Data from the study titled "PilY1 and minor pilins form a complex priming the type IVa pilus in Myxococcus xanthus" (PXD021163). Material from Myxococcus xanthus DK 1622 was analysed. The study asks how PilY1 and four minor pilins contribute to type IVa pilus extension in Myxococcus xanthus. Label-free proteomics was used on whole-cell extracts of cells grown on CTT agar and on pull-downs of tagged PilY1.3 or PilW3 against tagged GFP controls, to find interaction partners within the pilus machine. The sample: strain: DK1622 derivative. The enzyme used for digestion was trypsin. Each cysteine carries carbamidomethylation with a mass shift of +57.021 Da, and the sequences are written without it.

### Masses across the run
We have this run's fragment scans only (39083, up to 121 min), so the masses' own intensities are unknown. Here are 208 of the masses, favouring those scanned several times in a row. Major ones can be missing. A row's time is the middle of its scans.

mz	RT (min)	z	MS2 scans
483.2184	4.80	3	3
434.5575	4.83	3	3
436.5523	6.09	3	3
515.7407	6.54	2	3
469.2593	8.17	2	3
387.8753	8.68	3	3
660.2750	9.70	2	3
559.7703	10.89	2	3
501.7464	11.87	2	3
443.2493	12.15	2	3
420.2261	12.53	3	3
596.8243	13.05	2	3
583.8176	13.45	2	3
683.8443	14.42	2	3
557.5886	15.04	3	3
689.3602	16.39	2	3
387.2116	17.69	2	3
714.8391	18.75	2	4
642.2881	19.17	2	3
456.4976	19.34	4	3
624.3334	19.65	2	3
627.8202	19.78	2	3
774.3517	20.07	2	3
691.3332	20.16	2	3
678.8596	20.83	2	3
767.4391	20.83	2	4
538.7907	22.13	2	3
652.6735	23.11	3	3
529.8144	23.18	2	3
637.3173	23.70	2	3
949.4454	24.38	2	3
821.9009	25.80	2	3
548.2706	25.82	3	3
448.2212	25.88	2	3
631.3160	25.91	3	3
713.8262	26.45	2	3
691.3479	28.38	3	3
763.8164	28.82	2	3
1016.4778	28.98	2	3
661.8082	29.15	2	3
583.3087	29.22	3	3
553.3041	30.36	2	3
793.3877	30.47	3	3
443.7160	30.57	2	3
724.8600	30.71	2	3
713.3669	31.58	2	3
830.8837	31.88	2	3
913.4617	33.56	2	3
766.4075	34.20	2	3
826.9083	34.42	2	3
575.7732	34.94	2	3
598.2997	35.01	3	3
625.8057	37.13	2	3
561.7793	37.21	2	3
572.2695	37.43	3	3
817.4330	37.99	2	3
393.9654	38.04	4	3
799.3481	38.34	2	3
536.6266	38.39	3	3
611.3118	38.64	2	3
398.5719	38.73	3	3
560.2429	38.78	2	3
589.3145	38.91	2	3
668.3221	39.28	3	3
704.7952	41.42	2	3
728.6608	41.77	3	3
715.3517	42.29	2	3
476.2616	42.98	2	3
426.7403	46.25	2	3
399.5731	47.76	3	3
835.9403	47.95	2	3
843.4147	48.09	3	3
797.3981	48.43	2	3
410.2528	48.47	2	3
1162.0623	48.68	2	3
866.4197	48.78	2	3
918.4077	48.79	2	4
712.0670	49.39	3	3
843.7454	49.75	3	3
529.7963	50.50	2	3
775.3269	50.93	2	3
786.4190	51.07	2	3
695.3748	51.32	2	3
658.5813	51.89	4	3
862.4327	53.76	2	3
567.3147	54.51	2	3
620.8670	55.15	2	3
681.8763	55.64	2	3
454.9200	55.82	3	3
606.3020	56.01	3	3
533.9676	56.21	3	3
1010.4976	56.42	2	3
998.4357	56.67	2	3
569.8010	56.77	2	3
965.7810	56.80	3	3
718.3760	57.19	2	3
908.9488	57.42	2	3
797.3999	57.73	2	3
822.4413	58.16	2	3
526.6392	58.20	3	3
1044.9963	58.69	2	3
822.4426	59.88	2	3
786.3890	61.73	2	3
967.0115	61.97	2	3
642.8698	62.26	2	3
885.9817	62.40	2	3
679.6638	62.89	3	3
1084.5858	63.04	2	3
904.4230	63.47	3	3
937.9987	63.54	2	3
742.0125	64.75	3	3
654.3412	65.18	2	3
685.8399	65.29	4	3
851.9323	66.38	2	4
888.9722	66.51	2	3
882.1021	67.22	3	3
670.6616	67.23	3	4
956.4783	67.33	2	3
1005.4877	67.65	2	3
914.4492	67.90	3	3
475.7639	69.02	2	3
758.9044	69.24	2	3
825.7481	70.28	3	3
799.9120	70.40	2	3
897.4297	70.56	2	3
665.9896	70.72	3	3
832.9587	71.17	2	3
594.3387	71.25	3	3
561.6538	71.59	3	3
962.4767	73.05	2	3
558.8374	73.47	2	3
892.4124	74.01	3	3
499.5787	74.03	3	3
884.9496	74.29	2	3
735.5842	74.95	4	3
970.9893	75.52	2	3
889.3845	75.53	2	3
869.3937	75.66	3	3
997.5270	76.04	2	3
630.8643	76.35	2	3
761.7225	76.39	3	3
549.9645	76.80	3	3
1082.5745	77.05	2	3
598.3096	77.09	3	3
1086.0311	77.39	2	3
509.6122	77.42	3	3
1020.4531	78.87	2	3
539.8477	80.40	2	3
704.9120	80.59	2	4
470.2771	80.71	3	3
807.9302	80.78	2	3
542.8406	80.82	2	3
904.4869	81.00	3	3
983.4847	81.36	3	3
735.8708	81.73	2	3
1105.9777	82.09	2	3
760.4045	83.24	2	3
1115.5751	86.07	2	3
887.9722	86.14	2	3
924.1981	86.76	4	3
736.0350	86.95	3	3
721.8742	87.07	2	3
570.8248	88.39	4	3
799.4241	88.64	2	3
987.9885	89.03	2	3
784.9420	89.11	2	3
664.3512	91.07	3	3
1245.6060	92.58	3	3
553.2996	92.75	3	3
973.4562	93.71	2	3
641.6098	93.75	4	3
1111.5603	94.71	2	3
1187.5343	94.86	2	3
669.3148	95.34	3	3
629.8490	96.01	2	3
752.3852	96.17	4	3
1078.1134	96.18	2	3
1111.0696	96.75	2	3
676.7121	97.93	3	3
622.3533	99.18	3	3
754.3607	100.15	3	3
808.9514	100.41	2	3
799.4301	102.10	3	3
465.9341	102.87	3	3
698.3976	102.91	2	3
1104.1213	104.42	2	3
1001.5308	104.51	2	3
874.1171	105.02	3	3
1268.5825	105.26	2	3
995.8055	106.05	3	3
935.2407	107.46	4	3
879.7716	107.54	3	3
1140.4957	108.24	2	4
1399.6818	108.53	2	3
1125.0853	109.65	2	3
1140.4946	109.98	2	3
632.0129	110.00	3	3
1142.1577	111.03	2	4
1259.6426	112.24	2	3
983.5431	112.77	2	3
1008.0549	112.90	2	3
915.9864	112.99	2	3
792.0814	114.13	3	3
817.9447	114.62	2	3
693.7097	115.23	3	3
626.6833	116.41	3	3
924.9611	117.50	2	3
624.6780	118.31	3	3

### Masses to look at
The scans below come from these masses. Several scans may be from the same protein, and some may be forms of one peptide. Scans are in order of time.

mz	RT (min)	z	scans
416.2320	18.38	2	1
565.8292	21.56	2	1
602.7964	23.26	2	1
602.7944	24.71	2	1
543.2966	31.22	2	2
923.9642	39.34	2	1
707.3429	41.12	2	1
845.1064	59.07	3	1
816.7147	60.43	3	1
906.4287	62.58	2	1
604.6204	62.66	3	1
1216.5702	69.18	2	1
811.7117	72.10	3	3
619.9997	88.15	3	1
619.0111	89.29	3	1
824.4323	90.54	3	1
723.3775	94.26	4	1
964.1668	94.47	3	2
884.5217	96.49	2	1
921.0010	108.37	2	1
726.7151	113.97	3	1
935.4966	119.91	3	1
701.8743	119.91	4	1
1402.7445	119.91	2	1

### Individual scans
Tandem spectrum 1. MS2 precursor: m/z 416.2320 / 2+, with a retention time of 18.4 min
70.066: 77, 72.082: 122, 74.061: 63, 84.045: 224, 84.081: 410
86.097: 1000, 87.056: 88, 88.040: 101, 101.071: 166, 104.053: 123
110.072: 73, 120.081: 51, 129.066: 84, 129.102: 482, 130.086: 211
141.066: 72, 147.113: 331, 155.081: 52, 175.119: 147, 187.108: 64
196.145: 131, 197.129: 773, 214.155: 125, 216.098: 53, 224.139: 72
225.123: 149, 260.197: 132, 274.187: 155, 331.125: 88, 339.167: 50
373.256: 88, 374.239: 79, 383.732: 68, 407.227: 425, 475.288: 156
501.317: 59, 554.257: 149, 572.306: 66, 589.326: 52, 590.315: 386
Interpreted peaks: 147.113 y(1) | 260.197 y(2) | 374.239 y(3) | 475.288 y(4) | 590.315 y(5) | 129.102 y(1)-H2O | 130.086 y(1)-NH3 | 572.306 y(5)-H2O | 224.139 b(2)-H2O | 225.123 b(2)-NH3 | 339.167 b(3)-H2O | 554.257 b(5)-H2O | 101.071 a(1) | 214.155 a(2) | 407.227 precursor-H2O++ | 216.098 internal TN | 331.125 internal DTN | 74.061 imm. T | 84.045 imm. Q-NH3 | 84.081 imm. K-NH3 | 86.097 imm. L/I | 87.056 imm. N | 88.040 imm. D
Ranking:
#1 QLDTNLK, probability 99%
From: 3-oxoacyl-[acyl-carrier-protein] reductase (fabG, Q1D341)

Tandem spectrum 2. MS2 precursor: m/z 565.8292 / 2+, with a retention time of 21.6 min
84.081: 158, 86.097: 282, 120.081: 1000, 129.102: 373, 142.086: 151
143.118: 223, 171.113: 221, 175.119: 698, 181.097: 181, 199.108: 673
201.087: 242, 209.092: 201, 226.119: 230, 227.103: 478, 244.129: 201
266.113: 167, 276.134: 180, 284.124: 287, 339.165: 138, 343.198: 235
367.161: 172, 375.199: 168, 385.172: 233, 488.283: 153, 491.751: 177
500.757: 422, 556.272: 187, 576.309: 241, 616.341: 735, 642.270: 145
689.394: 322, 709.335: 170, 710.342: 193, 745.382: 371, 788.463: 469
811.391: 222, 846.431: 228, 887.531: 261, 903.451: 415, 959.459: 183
Interpreted peaks: 175.119 y(1) | 576.309 y(6) | 689.394 y(7) | 788.463 y(8) | 887.531 y(9) | 244.129 b(2) | 343.198 b(3) | 226.119 b(2)-H2O | 227.103 b(2)-NH3 | 84.081 imm. K-NH3 | 86.097 imm. L/I
Ranking:
#1 DKVVLVTGGSR, probability 99%
From: 3-oxoacyl-[acyl-carrier-protein] reductase (fabG, Q1D341)

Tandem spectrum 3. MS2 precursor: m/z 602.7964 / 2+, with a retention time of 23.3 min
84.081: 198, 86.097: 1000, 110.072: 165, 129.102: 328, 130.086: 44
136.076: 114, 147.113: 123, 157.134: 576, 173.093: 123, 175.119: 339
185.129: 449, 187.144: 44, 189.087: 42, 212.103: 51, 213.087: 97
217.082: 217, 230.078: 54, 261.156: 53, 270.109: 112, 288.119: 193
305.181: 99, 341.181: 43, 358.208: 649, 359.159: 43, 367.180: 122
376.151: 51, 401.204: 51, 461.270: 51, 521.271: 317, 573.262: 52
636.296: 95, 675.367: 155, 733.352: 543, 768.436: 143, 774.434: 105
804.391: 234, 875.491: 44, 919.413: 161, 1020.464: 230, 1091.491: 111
Interpreted peaks: 147.113 y(1) | 261.156 y(2) | 358.208 y(3) | 521.271 y(4) | 636.296 y(5) | 733.352 y(6) | 367.180 y(6)++ | 804.391 y(7) | 919.413 y(8) | 1020.464 y(9) | 1091.491 y(10) | 185.129 b(2) | 401.204 b(4) | 129.102 y(1)-H2O | 130.086 y(1)-NH3 | 341.181 y(3)-NH3 | 157.134 a(2) | 173.093 internal AT | 189.087 internal TD-CO | 212.103 internal PN | 213.087 internal PD | 217.082 internal TD | 270.109 internal ATD-H2O | 288.119 internal ATD | 359.159 internal ATDA | 376.151 internal PDY | 84.081 imm. K-NH3 | 86.097 imm. L/I | 136.076 imm. Y
Ranking:
#1 LATDAPDYPNK, probability 99%
From: TPR domain protein (MXAN_5924, Q1CZW2)

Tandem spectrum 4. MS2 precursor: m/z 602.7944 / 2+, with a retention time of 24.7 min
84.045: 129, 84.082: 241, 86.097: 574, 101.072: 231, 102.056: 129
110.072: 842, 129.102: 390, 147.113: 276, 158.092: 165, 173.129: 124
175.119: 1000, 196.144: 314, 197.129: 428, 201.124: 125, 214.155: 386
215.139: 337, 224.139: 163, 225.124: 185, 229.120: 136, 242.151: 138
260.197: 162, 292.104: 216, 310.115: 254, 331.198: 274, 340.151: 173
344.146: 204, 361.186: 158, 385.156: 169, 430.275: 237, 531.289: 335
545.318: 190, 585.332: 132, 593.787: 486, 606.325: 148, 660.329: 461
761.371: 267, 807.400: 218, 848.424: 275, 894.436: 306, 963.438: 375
Interpreted peaks: 175.119 y(1) | 361.186 y(3) | 531.289 y(5) | 660.329 y(6) | 761.371 y(7) | 848.424 y(8) | 963.438 y(9) | 242.151 b(2) | 158.092 y(1)-NH3 | 224.139 b(2)-H2O | 225.124 b(2)-NH3 | 340.151 b(3)-NH3 | 101.072 a(1) | 214.155 a(2) | 593.787 precursor-H2O++ | 201.124 internal LD-CO | 229.120 internal LD | 84.045 imm. E-H2O | 86.097 imm. L/I | 102.056 imm. E
Ranking:
#1 QLDSTEGLADR, probability 99%
From: TPR domain protein (MXAN_5924, Q1CZW2)

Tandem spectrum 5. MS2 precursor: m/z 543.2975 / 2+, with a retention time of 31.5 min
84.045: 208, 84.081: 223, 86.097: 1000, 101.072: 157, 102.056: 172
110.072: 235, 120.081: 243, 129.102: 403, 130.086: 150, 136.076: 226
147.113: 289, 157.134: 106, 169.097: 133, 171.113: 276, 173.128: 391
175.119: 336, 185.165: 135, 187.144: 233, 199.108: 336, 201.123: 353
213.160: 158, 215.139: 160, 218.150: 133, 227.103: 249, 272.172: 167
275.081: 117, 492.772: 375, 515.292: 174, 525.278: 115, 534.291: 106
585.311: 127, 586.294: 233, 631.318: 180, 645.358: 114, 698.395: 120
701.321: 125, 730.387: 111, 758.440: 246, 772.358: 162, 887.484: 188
Interpreted peaks: 147.113 y(1) | 218.150 y(2) | 645.358 y(6) | 758.440 y(7) | 887.484 y(8) | 492.772 y(9)++ | 199.108 b(2) | 129.102 y(1)-H2O | 130.086 y(1)-NH3 | 201.123 y(2)-NH3 | 171.113 a(2) | 534.291 precursor-H2O++ | 84.045 imm. E-H2O | 84.081 imm. K-NH3 | 86.097 imm. L/I | 101.072 imm. Q | 102.056 imm. E
Ranking:
#1 TPELEQGLAK, probability 99%
From: TPR domain protein (MXAN_5924, Q1CZW2)

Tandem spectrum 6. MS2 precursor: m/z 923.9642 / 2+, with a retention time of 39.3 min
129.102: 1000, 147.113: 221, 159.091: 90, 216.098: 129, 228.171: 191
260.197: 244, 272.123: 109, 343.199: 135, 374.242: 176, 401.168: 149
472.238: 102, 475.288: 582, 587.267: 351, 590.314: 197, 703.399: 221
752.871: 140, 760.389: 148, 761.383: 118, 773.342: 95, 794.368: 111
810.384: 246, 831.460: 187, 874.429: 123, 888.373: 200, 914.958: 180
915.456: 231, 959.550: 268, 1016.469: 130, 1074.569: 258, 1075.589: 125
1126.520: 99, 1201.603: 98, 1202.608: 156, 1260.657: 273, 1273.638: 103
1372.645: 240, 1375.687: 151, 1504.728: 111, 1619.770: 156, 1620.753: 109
Against scan 1, the neutral mass is about 1015.46 Da heavier. Shared peaks include scan 1's y(1), y(2), y(3), y(4) and y(5).
Interpreted peaks: 147.113 y(1) | 260.197 y(2) | 374.242 y(3) | 475.288 y(4) | 590.314 y(5) | 703.399 y(6) | 831.460 y(7) | 959.550 y(8) | 1074.569 y(9) | 1260.657 y(10) | 1375.687 y(11) | 1504.728 y(12) | 752.871 y(12)++ | 1619.770 y(13) | 810.384 y(13)++ | 874.429 y(14)++ | 228.171 b(2) | 343.199 b(3) | 472.238 b(4) | 587.267 b(5) | 773.342 b(6) | 888.373 b(7) | 1016.469 b(8) | 1372.645 b(11) | 794.368 b(13)++ | 129.102 y(1)-H2O | 1126.520 b(9)-H2O | 914.958 precursor-H2O++ | 915.456 precursor-NH3++ | 216.098 internal TN | 159.091 imm. W
Ranking:
#1 VKDEDWDKQLDTNLK, probability 99%
From: 3-oxoacyl-[acyl-carrier-protein] reductase (fabG, Q1D341)

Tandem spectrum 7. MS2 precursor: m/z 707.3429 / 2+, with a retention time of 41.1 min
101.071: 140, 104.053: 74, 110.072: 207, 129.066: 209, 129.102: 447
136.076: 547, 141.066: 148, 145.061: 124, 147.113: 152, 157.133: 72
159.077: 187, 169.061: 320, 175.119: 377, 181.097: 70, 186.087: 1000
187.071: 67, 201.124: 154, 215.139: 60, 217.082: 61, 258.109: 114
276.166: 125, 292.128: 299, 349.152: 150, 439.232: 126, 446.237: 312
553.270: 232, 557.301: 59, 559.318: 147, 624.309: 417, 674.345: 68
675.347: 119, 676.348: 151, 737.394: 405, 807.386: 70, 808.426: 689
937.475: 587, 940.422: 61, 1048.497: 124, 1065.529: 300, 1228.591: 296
Interpreted peaks: 175.119 y(1) | 276.166 y(2) | 439.232 y(3) | 553.270 y(4) | 624.309 y(5) | 737.394 y(6) | 808.426 y(7) | 937.475 y(8) | 1065.529 y(9) | 1228.591 y(10) | 186.087 b(2) | 349.152 b(3) | 1048.497 y(9)-NH3 | 169.061 b(2)-NH3 | 258.109 internal QE | 292.128 internal QY | 101.071 imm. Q | 136.076 imm. Y
Ranking:
#1 GQYQEALANYTR, probability 99%
From: TPR domain protein (MXAN_5924, Q1CZW2)

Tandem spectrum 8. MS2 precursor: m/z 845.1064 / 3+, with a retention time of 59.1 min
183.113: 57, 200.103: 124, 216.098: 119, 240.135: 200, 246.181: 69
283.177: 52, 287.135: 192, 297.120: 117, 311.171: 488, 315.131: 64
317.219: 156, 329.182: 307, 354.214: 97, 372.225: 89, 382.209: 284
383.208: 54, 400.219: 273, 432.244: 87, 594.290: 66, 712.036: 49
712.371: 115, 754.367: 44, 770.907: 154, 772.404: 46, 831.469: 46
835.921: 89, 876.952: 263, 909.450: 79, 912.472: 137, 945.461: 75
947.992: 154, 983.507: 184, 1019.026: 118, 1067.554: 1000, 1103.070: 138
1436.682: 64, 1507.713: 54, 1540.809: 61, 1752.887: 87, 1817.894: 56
Interpreted peaks: 246.181 y(2) | 317.219 y(3) | 432.244 y(4) | 1540.809 y(14) | 770.907 y(14)++ | 1752.887 y(16) | 876.952 y(16)++ | 912.472 y(17)++ | 947.992 y(18)++ | 983.507 y(19)++ | 1019.026 y(20)++ | 1067.554 y(21)++ | 1103.070 y(22)++ | 329.182 b(3) | 400.219 b(4) | 183.113 b(2)-H2O | 311.171 b(3)-H2O | 382.209 b(4)-H2O | 372.225 a(4) | 200.103 internal QA | 216.098 internal SQ | 240.135 internal APA | 287.135 internal SQA
Ranking:
#1 LSQAPAAAAPDAPRPLSQEMVDAVK, probability 90%
From: TPR domain protein (MXAN_5924, Q1CZW2)

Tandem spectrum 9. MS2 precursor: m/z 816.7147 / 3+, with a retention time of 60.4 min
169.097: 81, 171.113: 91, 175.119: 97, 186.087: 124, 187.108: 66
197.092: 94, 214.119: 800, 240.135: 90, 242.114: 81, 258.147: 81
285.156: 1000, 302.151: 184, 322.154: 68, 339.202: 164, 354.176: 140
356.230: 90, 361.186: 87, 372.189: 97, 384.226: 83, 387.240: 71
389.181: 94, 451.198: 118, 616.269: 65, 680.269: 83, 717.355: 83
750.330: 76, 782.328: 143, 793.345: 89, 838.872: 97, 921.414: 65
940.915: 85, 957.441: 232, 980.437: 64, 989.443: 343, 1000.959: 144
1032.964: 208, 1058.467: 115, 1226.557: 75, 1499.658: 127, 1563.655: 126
Interpreted peaks: 175.119 y(1) | 322.154 y(2) | 451.198 y(3) | 680.269 y(5) | 793.345 y(6) | 921.414 y(7) | 1058.467 y(8) | 1563.655 y(13) | 782.328 y(13)++ | 838.872 y(14)++ | 940.915 y(16)++ | 989.443 y(17)++ | 1032.964 y(18)++ | 214.119 b(2) | 285.156 b(3) | 384.226 b(4) | 616.269 y(5)-CH4SO | 1226.557 y(10)-CH4SO | 1499.658 y(13)-CH4SO | 750.330 y(13)-CH4SO++ | 957.441 y(17)-CH4SO++ | 980.437 y(17)-H2O++ | 1000.959 y(18)-CH4SO++ | 197.092 b(2)-NH3 | 356.230 a(4) | 169.097 internal VS-H2O | 171.113 internal AV | 186.087 internal NA | 187.108 internal VS | 240.135 internal AVS-H2O | 242.114 internal SPG | 258.147 internal AVS | 302.151 internal PGF | 372.189 internal NAVS | 389.181 internal SPGF
Ranking:
#1 VNAVSPGFIGTDMTHQINDEM(+15.99)R, probability 99%
From: 3-oxoacyl-[acyl-carrier-protein] reductase (fabG, Q1D341)

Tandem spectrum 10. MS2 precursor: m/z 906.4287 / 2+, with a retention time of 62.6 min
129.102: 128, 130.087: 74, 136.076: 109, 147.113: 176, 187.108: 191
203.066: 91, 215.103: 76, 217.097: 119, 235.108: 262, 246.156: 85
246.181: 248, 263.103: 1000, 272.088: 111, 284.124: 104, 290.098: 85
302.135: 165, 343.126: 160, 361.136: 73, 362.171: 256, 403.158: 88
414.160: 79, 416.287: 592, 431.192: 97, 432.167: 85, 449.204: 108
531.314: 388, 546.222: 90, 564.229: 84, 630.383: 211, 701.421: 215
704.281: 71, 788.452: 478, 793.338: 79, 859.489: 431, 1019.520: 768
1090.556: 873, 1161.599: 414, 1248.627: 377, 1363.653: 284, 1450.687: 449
Interpreted peaks: 147.113 y(1) | 246.181 y(2) | 416.287 y(4) | 531.314 y(5) | 630.383 y(6) | 701.421 y(7) | 788.452 y(8) | 859.489 y(9) | 1019.520 y(10) | 1090.556 y(11) | 1161.599 y(12) | 1248.627 y(13) | 1363.653 y(14) | 1450.687 y(15) | 263.103 b(2) | 362.171 b(3) | 449.204 b(4) | 564.229 b(5) | 793.338 b(8) | 129.102 y(1)-H2O | 130.087 y(1)-NH3 | 431.192 b(4)-H2O | 546.222 b(5)-H2O | 235.108 a(2) | 187.108 internal VS | 203.066 internal SD | 215.103 internal DV | 272.088 internal SDS-H2O | 284.124 internal DVS-H2O | 290.098 internal SDS | 302.135 internal DVS | 361.136 internal SDSA
Ranking:
#1 FDVSDSAACASAVDGIVK, probability 99%
From: 3-oxoacyl-[acyl-carrier-protein] reductase (fabG, Q1D341)

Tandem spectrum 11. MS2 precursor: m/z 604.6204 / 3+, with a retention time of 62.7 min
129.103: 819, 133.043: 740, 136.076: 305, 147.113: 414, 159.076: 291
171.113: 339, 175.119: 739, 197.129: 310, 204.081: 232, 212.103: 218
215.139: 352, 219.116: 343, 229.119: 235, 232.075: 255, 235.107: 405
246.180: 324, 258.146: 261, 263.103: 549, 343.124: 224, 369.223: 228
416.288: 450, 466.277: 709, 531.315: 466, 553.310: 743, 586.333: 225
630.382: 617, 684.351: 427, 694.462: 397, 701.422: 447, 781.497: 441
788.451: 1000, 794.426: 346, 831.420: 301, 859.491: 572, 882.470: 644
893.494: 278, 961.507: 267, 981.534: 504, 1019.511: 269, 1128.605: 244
Same neutral mass as scan 10, at another charge and at about the same time. The peaks in common include scan 10's y(2), y(4), y(5), y(6), y(7), y(8), y(9) and y(10).
Interpreted peaks: 147.113 y(1) | 246.180 y(2) | 416.288 y(4) | 531.315 y(5) | 630.382 y(6) | 701.422 y(7) | 788.451 y(8) | 859.491 y(9) | 1019.511 y(10) | 263.103 b(2) | 129.103 y(1)-H2O | 235.107 a(2) | 258.146 internal SAV | 133.043 imm. C(cam)
Ranking:
#1 FDVSDSAACASAVDGIVK, probability 99%
From: 3-oxoacyl-[acyl-carrier-protein] reductase (fabG, Q1D341)
Likely also present: LSRPEVAEVFMSPPPR/3 at m/z 604.66, with 175.119 y(1) | 369.223 y(3) | 466.277 y(4) | 553.310 y(5) | 684.351 y(6) | 831.420 y(7) | 882.470 b(8) | 981.534 b(9) | 1128.605 b(10)

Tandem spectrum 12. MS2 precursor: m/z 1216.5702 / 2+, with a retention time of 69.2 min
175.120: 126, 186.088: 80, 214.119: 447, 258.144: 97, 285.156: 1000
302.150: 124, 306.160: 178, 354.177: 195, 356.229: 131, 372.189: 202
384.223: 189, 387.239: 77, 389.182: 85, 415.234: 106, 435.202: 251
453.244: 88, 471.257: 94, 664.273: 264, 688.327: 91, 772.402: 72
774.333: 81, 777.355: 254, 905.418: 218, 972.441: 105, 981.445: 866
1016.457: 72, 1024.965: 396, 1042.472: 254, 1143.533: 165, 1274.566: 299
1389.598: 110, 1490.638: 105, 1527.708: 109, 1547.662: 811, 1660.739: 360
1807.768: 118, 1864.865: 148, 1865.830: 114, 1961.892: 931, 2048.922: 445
Relative to scan 9, this peptide measures about 16.00 Da lighter. Recurring here: scan 9's b(2), b(3), b(4) and y(1). Moved by the same mass: that scan's y(2) to 306.160, y(3) to 435.202, y(5) to 664.273, y(6) to 777.355, y(7) to 905.418.
Interpreted peaks: 175.120 y(1) | 306.160 y(2) | 435.202 y(3) | 664.273 y(5) | 777.355 y(6) | 905.418 y(7) | 1042.472 y(8) | 1143.533 y(9) | 1274.566 y(10) | 1389.598 y(11) | 1490.638 y(12) | 1547.662 y(13) | 774.333 y(13)++ | 1660.739 y(14) | 1961.892 y(17) | 981.445 y(17)++ | 2048.922 y(18) | 1024.965 y(18)++ | 214.119 b(2) | 285.156 b(3) | 384.223 b(4) | 471.257 b(5) | 772.402 b(8) | 972.441 y(17)-H2O++ | 1016.457 y(18)-NH3++ | 453.244 b(5)-H2O | 356.229 a(4) | 186.088 internal NA | 258.144 internal AVS | 302.150 internal PGF | 372.189 internal NAVS | 389.182 internal SPGF | 415.234 internal PGFI
Ranking:
#1 VNAVSPGFIGTDMTHQINDEMR, probability 99%
From: 3-oxoacyl-[acyl-carrier-protein] reductase (fabG, Q1D341)

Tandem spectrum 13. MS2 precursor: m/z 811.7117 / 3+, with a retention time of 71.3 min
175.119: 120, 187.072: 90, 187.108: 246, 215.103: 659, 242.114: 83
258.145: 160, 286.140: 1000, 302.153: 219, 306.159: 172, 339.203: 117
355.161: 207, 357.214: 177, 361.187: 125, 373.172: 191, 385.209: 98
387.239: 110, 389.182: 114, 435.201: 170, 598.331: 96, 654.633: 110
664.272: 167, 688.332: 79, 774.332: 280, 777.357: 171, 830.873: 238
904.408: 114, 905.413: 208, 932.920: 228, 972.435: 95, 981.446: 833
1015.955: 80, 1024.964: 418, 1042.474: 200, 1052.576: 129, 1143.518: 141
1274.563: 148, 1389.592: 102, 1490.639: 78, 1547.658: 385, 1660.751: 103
Relative to scan 12, the neutral mass is about 0.99 Da heavier. Recurring here: that scan's y(10), y(11), y(12), y(13), y(13)++, y(14), y(17)++ and y(18)++. Shifted by that mass: scan 12's b(2) to 215.103, b(3) to 286.140, b(4) to 385.209.
Interpreted peaks: 175.119 y(1) | 306.159 y(2) | 435.201 y(3) | 664.272 y(5) | 777.357 y(6) | 389.182 y(6)++ | 905.413 y(7) | 1042.474 y(8) | 1143.518 y(9) | 1274.563 y(10) | 1389.592 y(11) | 1490.639 y(12) | 1547.658 y(13) | 774.332 y(13)++ | 1660.751 y(14) | 830.873 y(14)++ | 904.408 y(15)++ | 932.920 y(16)++ | 981.446 y(17)++ | 1024.964 y(18)++ | 215.103 b(2) | 286.140 b(3) | 385.209 b(4) | 972.435 y(17)-H2O++ | 1015.955 y(18)-H2O++ | 187.108 a(2) | 258.145 a(3) | 357.214 a(4) | 187.072 internal N(+0.98)A | 242.114 internal SPG | 302.153 internal PGF | 373.172 internal N(+0.98)AVS
Ranking:
#1 VN(+0.98)AVSPGFIGTDMTHQINDEMR, probability 95%
From: 3-oxoacyl-[acyl-carrier-protein] reductase (fabG, Q1D341)

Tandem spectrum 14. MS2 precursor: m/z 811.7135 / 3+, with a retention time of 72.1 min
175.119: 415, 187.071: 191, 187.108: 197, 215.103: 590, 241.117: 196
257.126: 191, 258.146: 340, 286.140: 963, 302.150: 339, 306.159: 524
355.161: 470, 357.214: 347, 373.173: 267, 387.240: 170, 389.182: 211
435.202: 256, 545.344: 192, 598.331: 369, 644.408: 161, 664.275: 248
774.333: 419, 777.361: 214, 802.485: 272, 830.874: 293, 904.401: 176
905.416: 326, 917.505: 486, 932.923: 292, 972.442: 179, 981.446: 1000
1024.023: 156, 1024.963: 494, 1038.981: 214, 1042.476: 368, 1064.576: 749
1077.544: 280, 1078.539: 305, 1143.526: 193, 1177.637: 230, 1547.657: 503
The same precursor as scan 13. Shared peaks include that scan's y(8), y(9), y(13), y(13)++, y(14)++, y(16)++, y(17)++ and y(18)++.
Interpreted peaks: 175.119 y(1) | 306.159 y(2) | 435.202 y(3) | 664.275 y(5) | 777.361 y(6) | 389.182 y(6)++ | 905.416 y(7) | 1042.476 y(8) | 1143.526 y(9) | 1547.657 y(13) | 774.333 y(13)++ | 830.874 y(14)++ | 932.923 y(16)++ | 981.446 y(17)++ | 1024.963 y(18)++ | 215.103 b(2) | 286.140 b(3) | 972.442 y(17)-H2O++ | 187.108 a(2) | 258.146 a(3) | 187.071 internal N(+0.98)A | 302.150 internal PGF | 373.173 internal N(+0.98)AVS
Ranking:
#1 VN(+0.98)AVSPGFIGTDMTHQINDEMR, probability 98%
From: 3-oxoacyl-[acyl-carrier-protein] reductase (fabG, Q1D341)

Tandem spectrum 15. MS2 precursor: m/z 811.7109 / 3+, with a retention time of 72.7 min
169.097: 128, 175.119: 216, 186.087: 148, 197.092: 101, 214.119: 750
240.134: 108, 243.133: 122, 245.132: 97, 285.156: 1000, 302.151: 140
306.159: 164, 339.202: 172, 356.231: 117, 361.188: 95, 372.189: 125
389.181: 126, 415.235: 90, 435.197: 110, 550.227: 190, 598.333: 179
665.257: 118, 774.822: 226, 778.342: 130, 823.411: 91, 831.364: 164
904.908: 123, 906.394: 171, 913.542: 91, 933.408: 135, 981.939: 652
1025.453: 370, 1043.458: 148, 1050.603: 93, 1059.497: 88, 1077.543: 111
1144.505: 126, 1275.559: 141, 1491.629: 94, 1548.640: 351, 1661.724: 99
Same precursor as scan 13. A modification may sit on another residue here, which would move the fragments between the two sites. Shared peaks include that scan's y(1), y(2) and y(3).
Interpreted peaks: 175.119 y(1) | 306.159 y(2) | 435.197 y(3) | 550.227 y(4) | 665.257 y(5) | 778.342 y(6) | 906.394 y(7) | 1043.458 y(8) | 1144.505 y(9) | 1275.559 y(10) | 1491.629 y(12) | 1548.640 y(13) | 774.822 y(13)++ | 1661.724 y(14) | 831.364 y(14)++ | 904.908 y(15)++ | 933.408 y(16)++ | 981.939 y(17)++ | 1025.453 y(18)++ | 214.119 b(2) | 285.156 b(3) | 197.092 b(2)-NH3 | 186.087 internal NA | 302.151 internal PGF | 372.189 internal NAVS | 389.181 internal SPGF | 415.235 internal PGFI
Ranking:
#1 VNAVSPGFIGTDMTHQIN(+0.98)DEMR, probability 99%
From: 3-oxoacyl-[acyl-carrier-protein] reductase (fabG, Q1D341)

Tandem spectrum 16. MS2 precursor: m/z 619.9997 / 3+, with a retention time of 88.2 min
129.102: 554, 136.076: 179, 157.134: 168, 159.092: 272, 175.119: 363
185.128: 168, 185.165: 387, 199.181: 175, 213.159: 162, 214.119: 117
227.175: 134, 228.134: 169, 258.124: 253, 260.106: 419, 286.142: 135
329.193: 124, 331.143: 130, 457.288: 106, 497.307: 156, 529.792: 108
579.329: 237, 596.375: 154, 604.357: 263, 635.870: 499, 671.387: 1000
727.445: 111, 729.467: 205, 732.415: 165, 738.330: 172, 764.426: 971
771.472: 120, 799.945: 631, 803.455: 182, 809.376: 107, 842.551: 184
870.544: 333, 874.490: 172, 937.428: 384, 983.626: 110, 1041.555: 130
Interpreted peaks: 175.119 y(1) | 529.792 y(9)++ | 579.329 y(10)++ | 635.870 y(11)++ | 671.387 y(12)++ | 764.426 y(13)++ | 799.945 y(14)++ | 260.106 b(3) | 331.143 b(4) | 1041.555 y(9)-NH3 | 157.134 internal AL-CO | 185.128 internal AL | 185.165 internal LV-CO | 213.159 internal LV | 258.124 internal AW | 159.092 imm. W
Ranking:
#1 AGMAWALVSLERPMAVR, probability 90%
From: TPR domain protein (MXAN_5924, Q1CZW2)

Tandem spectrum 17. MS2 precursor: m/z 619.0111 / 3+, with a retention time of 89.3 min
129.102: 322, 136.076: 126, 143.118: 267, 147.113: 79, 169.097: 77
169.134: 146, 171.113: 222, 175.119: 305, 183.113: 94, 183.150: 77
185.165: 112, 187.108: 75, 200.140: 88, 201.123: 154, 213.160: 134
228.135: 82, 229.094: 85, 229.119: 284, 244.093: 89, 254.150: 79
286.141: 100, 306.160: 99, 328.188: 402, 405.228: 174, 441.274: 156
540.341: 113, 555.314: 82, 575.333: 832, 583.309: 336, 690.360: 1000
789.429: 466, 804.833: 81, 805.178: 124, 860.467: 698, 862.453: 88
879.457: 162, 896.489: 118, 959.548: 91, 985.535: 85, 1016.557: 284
Interpreted peaks: 175.119 y(1) | 306.160 y(2) | 405.228 y(3) | 575.333 y(5) | 690.360 y(6) | 789.429 y(7) | 860.467 y(8) | 1016.557 y(10) | 229.119 b(2) | 328.188 b(3) | 441.274 b(4) | 540.341 b(5) | 896.489 b(9) | 879.457 b(9)-NH3 | 201.123 a(2) | 143.118 internal VA-CO | 171.113 internal VA | 185.165 internal VL-CO | 213.160 internal VL | 228.135 internal AGV | 229.094 internal NN | 286.141 internal AVD
Ranking:
#1 LDVLVNNAGVAVDGLVMR, probability 99%
From: 3-oxoacyl-[acyl-carrier-protein] reductase (fabG, Q1D341)

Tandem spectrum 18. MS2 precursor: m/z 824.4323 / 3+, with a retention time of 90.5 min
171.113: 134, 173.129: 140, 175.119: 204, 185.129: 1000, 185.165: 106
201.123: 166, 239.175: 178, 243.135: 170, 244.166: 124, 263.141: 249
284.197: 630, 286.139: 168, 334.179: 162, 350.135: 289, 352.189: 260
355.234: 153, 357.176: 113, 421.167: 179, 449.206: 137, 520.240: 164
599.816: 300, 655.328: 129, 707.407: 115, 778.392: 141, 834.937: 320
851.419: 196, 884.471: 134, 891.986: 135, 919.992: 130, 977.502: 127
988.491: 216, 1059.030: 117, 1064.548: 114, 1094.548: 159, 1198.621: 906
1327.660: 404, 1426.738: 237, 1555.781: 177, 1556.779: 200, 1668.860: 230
Interpreted peaks: 175.119 y(1) | 851.419 y(7) | 988.491 y(8) | 1198.621 y(10) | 599.816 y(10)++ | 1327.660 y(11) | 1426.738 y(12) | 1555.781 y(13) | 778.392 y(13)++ | 1668.860 y(14) | 834.937 y(14)++ | 884.471 y(15)++ | 919.992 y(16)++ | 977.502 y(17)++ | 1059.030 y(18)++ | 1094.548 y(19)++ | 185.129 b(2) | 284.197 b(3) | 355.234 b(4) | 655.328 y(11)-H2O++ | 171.113 internal VA | 243.135 internal LE | 286.139 internal DAV | 334.179 internal VAY | 350.135 internal AYD | 449.206 internal VAYD | 1556.779 y(13) 13C
Ranking:
#1 ALVAYDAVLEVEPLHEEALYAR, probability 99%
From: TPR domain protein (MXAN_5924, Q1CZW2)

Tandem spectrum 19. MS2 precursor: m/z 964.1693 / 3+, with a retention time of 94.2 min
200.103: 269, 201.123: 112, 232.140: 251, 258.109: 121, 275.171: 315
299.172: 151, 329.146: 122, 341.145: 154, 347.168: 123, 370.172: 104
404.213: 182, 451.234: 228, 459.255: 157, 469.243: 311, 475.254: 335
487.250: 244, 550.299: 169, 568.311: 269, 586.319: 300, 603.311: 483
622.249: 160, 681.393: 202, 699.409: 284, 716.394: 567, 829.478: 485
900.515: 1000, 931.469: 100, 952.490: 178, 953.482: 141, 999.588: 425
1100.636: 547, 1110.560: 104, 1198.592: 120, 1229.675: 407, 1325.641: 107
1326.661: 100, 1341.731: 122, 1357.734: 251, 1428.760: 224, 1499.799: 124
Interpreted peaks: 275.171 y(3) | 404.213 y(4) | 475.254 y(5) | 603.311 y(6) | 716.394 y(7) | 829.478 y(8) | 900.515 y(9) | 999.588 y(10) | 1100.636 y(11) | 1229.675 y(12) | 1357.734 y(13) | 1428.760 y(14) | 1499.799 y(15) | 200.103 b(3) | 487.250 b(6) | 586.319 b(7) | 699.409 b(8) | 201.123 y(2)-NH3 | 370.172 b(5)-H2O | 469.243 b(6)-H2O | 568.311 b(7)-H2O | 681.393 b(8)-H2O | 459.255 a(6) | 258.109 internal QE | 329.146 internal AQE
Ranking:
#1 AGASTVVISYAGNEAAAQETVALLQAEGAK, probability 99%
From: 3-oxoacyl-[acyl-carrier-protein] reductase (fabG, Q1D341)

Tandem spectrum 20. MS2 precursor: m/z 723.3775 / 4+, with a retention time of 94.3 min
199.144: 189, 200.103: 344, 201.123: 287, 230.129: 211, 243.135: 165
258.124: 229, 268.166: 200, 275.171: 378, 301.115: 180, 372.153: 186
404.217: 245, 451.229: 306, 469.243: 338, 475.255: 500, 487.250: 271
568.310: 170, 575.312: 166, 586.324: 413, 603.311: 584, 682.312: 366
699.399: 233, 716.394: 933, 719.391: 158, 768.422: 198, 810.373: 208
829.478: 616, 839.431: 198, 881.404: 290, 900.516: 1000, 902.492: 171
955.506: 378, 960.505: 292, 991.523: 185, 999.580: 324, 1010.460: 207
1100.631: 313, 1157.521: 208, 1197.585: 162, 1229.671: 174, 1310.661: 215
Same neutral mass as scan 19, at another charge and at about the same time. Recurring here: scan 19's y(5), y(6), y(7), y(8), y(9), y(10), y(11) and y(12).
Interpreted peaks: 275.171 y(3) | 404.217 y(4) | 475.255 y(5) | 603.311 y(6) | 716.394 y(7) | 829.478 y(8) | 900.516 y(9) | 999.580 y(10) | 1100.631 y(11) | 1229.671 y(12) | 200.103 b(3) | 487.250 b(6) | 586.324 b(7) | 699.399 b(8) | 201.123 y(2)-NH3 | 469.243 b(6)-H2O | 568.310 b(7)-H2O | 768.422 b(9)-H2O | 301.115 internal GNE | 372.153 internal AGNE
Ranking:
#1 AGASTVVISYAGNEAAAQETVALLQAEGAK, probability 90%
From: 3-oxoacyl-[acyl-carrier-protein] reductase (fabG, Q1D341)
Likely also present: VVSLPSWELFEAQSQEYR/3 at m/z 723.36, with 199.144 b(2) | 682.312 y(5) | 810.373 y(6) | 1010.460 y(8) | 1157.521 y(9)

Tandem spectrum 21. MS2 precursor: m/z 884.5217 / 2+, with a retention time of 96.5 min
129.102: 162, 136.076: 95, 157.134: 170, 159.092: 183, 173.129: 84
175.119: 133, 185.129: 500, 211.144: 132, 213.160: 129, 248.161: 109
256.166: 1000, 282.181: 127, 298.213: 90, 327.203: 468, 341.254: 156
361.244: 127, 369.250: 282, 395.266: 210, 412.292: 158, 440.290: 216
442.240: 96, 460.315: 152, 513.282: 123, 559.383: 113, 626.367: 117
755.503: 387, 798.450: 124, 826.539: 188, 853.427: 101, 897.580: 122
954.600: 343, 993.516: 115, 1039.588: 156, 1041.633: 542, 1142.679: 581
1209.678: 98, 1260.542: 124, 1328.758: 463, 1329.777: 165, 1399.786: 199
Interpreted peaks: 248.161 y(2) | 361.244 y(3) | 460.315 y(4) | 559.383 y(5) | 755.503 y(7) | 826.539 y(8) | 897.580 y(9) | 954.600 y(10) | 1041.633 y(11) | 1142.679 y(12) | 1328.758 y(13) | 1399.786 y(14) | 185.129 b(2) | 256.166 b(3) | 369.250 b(4) | 440.290 b(5) | 626.367 b(6) | 129.102 y(1)-H2O | 157.134 a(2) | 341.254 a(4) | 412.292 a(5) | 213.160 internal VL | 298.213 internal LAL | 395.266 internal PVVV | 159.092 imm. W
Ranking:
#1 ALALAWTSGAAPVVVLTK, probability 99%
From: Small ribosomal subunit biogenesis GTPase RsgA (rsgA, Q1DA29)

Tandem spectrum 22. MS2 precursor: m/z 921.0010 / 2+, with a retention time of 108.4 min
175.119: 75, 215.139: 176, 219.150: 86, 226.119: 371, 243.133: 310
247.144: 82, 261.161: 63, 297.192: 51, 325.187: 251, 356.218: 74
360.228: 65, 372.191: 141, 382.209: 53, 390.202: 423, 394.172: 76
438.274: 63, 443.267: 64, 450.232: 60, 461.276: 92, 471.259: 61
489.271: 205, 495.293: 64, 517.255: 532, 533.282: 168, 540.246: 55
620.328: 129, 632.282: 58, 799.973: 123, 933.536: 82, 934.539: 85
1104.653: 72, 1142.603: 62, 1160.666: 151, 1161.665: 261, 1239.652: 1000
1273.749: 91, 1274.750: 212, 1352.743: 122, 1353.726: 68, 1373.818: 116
Interpreted peaks: 175.119 y(1) | 517.255 y(5) | 632.282 y(6) | 1142.603 y(12) | 1239.652 y(13) | 620.328 y(13)++ | 1352.743 y(14) | 243.133 b(2) | 390.202 b(3) | 489.271 b(4) | 372.191 b(3)-H2O | 471.259 b(4)-H2O | 215.139 a(2) | 461.276 a(4) | 219.150 internal FV-CO | 247.144 internal FV | 261.161 internal LF | 325.187 internal LPGG | 360.228 internal LFV | 382.209 internal PGGGL | 495.293 internal PGGGLL
Ranking:
#1 ELFVLPGGGLLIDGPGMR, probability 90%
From: Small ribosomal subunit biogenesis GTPase RsgA (rsgA, Q1DA29)
Likely also present: EIPQVLGGLGISILSTSR/2 at m/z 920.53, with 450.232 y(4) | 933.536 y(9) | 1160.666 y(12) | 1273.749 y(13)

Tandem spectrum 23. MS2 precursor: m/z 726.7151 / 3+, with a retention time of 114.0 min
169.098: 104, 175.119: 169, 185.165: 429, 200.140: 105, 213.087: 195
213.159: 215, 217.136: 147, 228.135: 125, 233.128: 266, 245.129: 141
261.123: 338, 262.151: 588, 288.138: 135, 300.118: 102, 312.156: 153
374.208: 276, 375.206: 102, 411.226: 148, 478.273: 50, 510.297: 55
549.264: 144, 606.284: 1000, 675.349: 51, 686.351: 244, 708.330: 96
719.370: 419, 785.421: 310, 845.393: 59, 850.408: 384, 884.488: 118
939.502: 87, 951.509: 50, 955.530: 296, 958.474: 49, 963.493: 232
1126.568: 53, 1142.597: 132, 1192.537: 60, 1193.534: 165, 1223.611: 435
Interpreted peaks: 175.119 y(1) | 262.151 y(2) | 549.264 y(5) | 606.284 y(6) | 719.370 y(7) | 850.408 y(8) | 963.493 y(9) | 1126.568 y(10) | 1223.611 y(11) | 228.135 b(2) | 375.206 b(3) | 686.351 b(6) | 785.421 b(7) | 884.488 b(8) | 955.530 b(9) | 200.140 a(2) | 169.098 internal AP | 213.087 internal PD | 217.136 internal FP-CO | 233.128 internal PY-CO | 245.129 internal FP | 261.123 internal PY | 312.156 internal PDV | 374.208 internal PYL | 411.226 internal PDVV | 510.297 internal PDVVV
Ranking:
#1 QVFPDVVVAPYLMLGATDSR, probability 98%
From: Peptidase, M20E (Gly-X carboxypeptidase) subfamily (MXAN_2289, Q1DA13)

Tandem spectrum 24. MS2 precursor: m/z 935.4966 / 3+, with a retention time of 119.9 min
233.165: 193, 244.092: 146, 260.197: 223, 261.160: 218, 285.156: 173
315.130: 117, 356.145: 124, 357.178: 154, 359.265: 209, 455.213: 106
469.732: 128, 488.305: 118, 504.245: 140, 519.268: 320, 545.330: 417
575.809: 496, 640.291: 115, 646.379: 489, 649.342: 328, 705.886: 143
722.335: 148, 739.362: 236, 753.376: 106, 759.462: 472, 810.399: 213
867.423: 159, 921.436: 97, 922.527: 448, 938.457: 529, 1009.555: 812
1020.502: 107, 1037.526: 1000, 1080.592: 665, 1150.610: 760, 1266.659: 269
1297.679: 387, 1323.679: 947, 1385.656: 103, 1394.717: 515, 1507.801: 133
Interpreted peaks: 260.197 y(2) | 359.265 y(3) | 488.305 y(4) | 545.330 y(5) | 646.379 y(6) | 759.462 y(7) | 922.527 y(8) | 1009.555 y(9) | 1080.592 y(10) | 1266.659 y(12) | 1323.679 y(13) | 1394.717 y(14) | 1507.801 y(15) | 285.156 b(3) | 640.291 b(6) | 739.362 b(7) | 810.399 b(8) | 867.423 b(9) | 938.457 b(10) | 1037.526 b(11) | 1150.610 b(12) | 1297.679 b(13) | 722.335 b(7)-NH3 | 921.436 b(10)-NH3 | 1020.502 b(11)-NH3 | 233.165 internal LF-CO | 244.092 internal AGD | 261.160 internal LF | 315.130 internal AGDA | 356.145 internal PEE | 357.178 internal EVAG | 455.213 internal PEEV
Ranking:
#1 LGNPEEVAGAVLFLAGDAASYITGEVLK, probability 99%
From: 3-oxoacyl-[acyl-carrier-protein] reductase (fabG, Q1D341)

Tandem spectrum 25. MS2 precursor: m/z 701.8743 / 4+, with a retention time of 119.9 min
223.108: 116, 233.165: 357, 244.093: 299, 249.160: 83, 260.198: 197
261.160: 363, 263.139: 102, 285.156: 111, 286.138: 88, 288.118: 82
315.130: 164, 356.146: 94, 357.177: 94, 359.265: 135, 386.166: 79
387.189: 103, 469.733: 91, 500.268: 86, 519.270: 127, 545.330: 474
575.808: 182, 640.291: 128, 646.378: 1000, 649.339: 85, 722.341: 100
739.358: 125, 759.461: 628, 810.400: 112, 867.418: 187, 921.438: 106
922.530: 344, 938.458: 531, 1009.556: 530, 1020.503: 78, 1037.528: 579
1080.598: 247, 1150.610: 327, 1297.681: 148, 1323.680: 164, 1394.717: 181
Same neutral mass as scan 24, in a different charge state and at about the same time. The peaks in common include that scan's y(5), y(6), y(7), y(8), y(9), y(10), y(13) and y(14).
Interpreted peaks: 260.198 y(2) | 359.265 y(3) | 545.330 y(5) | 646.378 y(6) | 759.461 y(7) | 922.530 y(8) | 1009.556 y(9) | 1080.598 y(10) | 1323.680 y(13) | 1394.717 y(14) | 285.156 b(3) | 640.291 b(6) | 739.358 b(7) | 810.400 b(8) | 867.418 b(9) | 938.458 b(10) | 1037.528 b(11) | 1150.610 b(12) | 1297.681 b(13) | 722.341 b(7)-NH3 | 921.438 b(10)-NH3 | 1020.503 b(11)-NH3 | 233.165 internal LF-CO | 244.093 internal AGD | 261.160 internal LF | 286.138 internal GEV | 288.118 internal TGE | 315.130 internal AGDA | 356.146 internal PEE | 357.177 internal EVAG | 387.189 internal TGEV
Ranking:
#1 LGNPEEVAGAVLFLAGDAASYITGEVLK, probability 99%
From: 3-oxoacyl-[acyl-carrier-protein] reductase (fabG, Q1D341)

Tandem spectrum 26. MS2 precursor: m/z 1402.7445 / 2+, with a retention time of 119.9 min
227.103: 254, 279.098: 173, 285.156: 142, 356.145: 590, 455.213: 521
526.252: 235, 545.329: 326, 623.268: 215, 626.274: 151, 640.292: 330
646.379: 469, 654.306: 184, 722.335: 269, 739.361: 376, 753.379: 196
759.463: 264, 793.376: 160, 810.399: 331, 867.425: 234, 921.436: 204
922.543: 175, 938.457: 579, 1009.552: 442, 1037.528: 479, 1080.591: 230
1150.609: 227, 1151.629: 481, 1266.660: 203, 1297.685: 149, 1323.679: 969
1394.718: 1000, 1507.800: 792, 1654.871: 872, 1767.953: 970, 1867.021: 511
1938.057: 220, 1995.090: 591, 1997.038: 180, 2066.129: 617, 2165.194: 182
The same neutral mass as scan 25, at another charge and at about the same time. The peaks in common include that scan's b(13), y(5), y(6), y(7), y(9), y(10), y(13) and y(14).
Interpreted peaks: 545.329 y(5) | 646.379 y(6) | 759.463 y(7) | 1009.552 y(9) | 1080.591 y(10) | 1151.629 y(11) | 1266.660 y(12) | 1323.679 y(13) | 1394.718 y(14) | 1507.800 y(15) | 1654.871 y(16) | 1767.953 y(17) | 1867.021 y(18) | 1938.057 y(19) | 1995.090 y(20) | 2066.129 y(21) | 2165.194 y(22) | 285.156 b(3) | 640.292 b(6) | 739.361 b(7) | 810.399 b(8) | 867.425 b(9) | 938.457 b(10) | 1037.528 b(11) | 1150.609 b(12) | 1297.685 b(13) | 623.268 b(6)-NH3 | 722.335 b(7)-NH3 | 793.376 b(8)-NH3 | 921.436 b(10)-NH3 | 227.103 internal PE | 356.145 internal PEE | 455.213 internal PEEV | 526.252 internal PEEVA
Ranking:
#1 LGNPEEVAGAVLFLAGDAASYITGEVLK, probability 99%
From: 3-oxoacyl-[acyl-carrier-protein] reductase (fabG, Q1D341)

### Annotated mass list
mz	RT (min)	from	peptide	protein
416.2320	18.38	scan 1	QLDTNLK	fabG
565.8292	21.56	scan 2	DKVVLVTGGSR	fabG
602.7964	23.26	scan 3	LATDAPDYPNK	TPR domain protein (Q1CZW2)
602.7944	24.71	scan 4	QLDSTEGLADR	TPR domain protein (Q1CZW2)
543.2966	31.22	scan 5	TPELEQGLAK	TPR domain protein (Q1CZW2)
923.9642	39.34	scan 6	VKDEDWDKQLDTNLK	fabG
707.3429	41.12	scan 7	GQYQEALANYTR	TPR domain protein (Q1CZW2)
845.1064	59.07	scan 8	LSQAPAAAAPDAPRPLSQEMVDAVK	TPR domain protein (Q1CZW2)
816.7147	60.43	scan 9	VNAVSPGFIGTDMTHQINDEM(+15.99)R	fabG
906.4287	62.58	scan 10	FDVSDSAACASAVDGIVK	fabG
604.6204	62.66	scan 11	FDVSDSAACASAVDGIVK	fabG
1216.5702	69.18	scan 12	VNAVSPGFIGTDMTHQINDEMR	fabG
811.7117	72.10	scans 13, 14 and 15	VNAVSPGFIGTDMTHQIN(+0.98)DEMR	fabG
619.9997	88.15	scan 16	AGMAWALVSLERPMAVR	TPR domain protein (Q1CZW2)
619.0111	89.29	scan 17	LDVLVNNAGVAVDGLVMR	fabG
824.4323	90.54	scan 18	ALVAYDAVLEVEPLHEEALYAR	TPR domain protein (Q1CZW2)
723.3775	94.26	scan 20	AGASTVVISYAGNEAAAQETVALLQAEGAK	fabG
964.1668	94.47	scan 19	AGASTVVISYAGNEAAAQETVALLQAEGAK	fabG
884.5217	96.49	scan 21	ALALAWTSGAAPVVVLTK	rsgA
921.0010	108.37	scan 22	ELFVLPGGGLLIDGPGMR	rsgA
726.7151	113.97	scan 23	QVFPDVVVAPYLMLGATDSR	Peptidase, M20E (Gly-X carboxypeptidase) subfamily (Q1DA13)
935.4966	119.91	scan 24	LGNPEEVAGAVLFLAGDAASYITGEVLK	fabG
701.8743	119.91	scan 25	LGNPEEVAGAVLFLAGDAASYITGEVLK	fabG
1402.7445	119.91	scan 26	LGNPEEVAGAVLFLAGDAASYITGEVLK	fabG

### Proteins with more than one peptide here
- Scans 1, 2, 6, 9, 10, 11, 12, 13, 14, 15, 17, 19, 20, 24, 25 and 26: 8 peptides of 3-oxoacyl-[acyl-carrier-protein] reductase (fabG, Q1D341). These scans cover residues 6-16, 29-58, 64-81, 86-118, 182-203 and 215-242 of its 249 residues.
- Scans 3, 4, 5, 7, 8, 16 and 18: 7 peptides of TPR domain protein (MXAN_5924, Q1CZW2). These scans cover residues 82-92, 211-232, 301-325, 330-339, 351-362, 375-391 and 427-437 of its 446 residues.
- Scans 21 and 22: 2 peptides of Small ribosomal subunit biogenesis GTPase RsgA (rsgA, Q1DA29). These scans cover residues 136-153 and 243-260 of its 361 residues.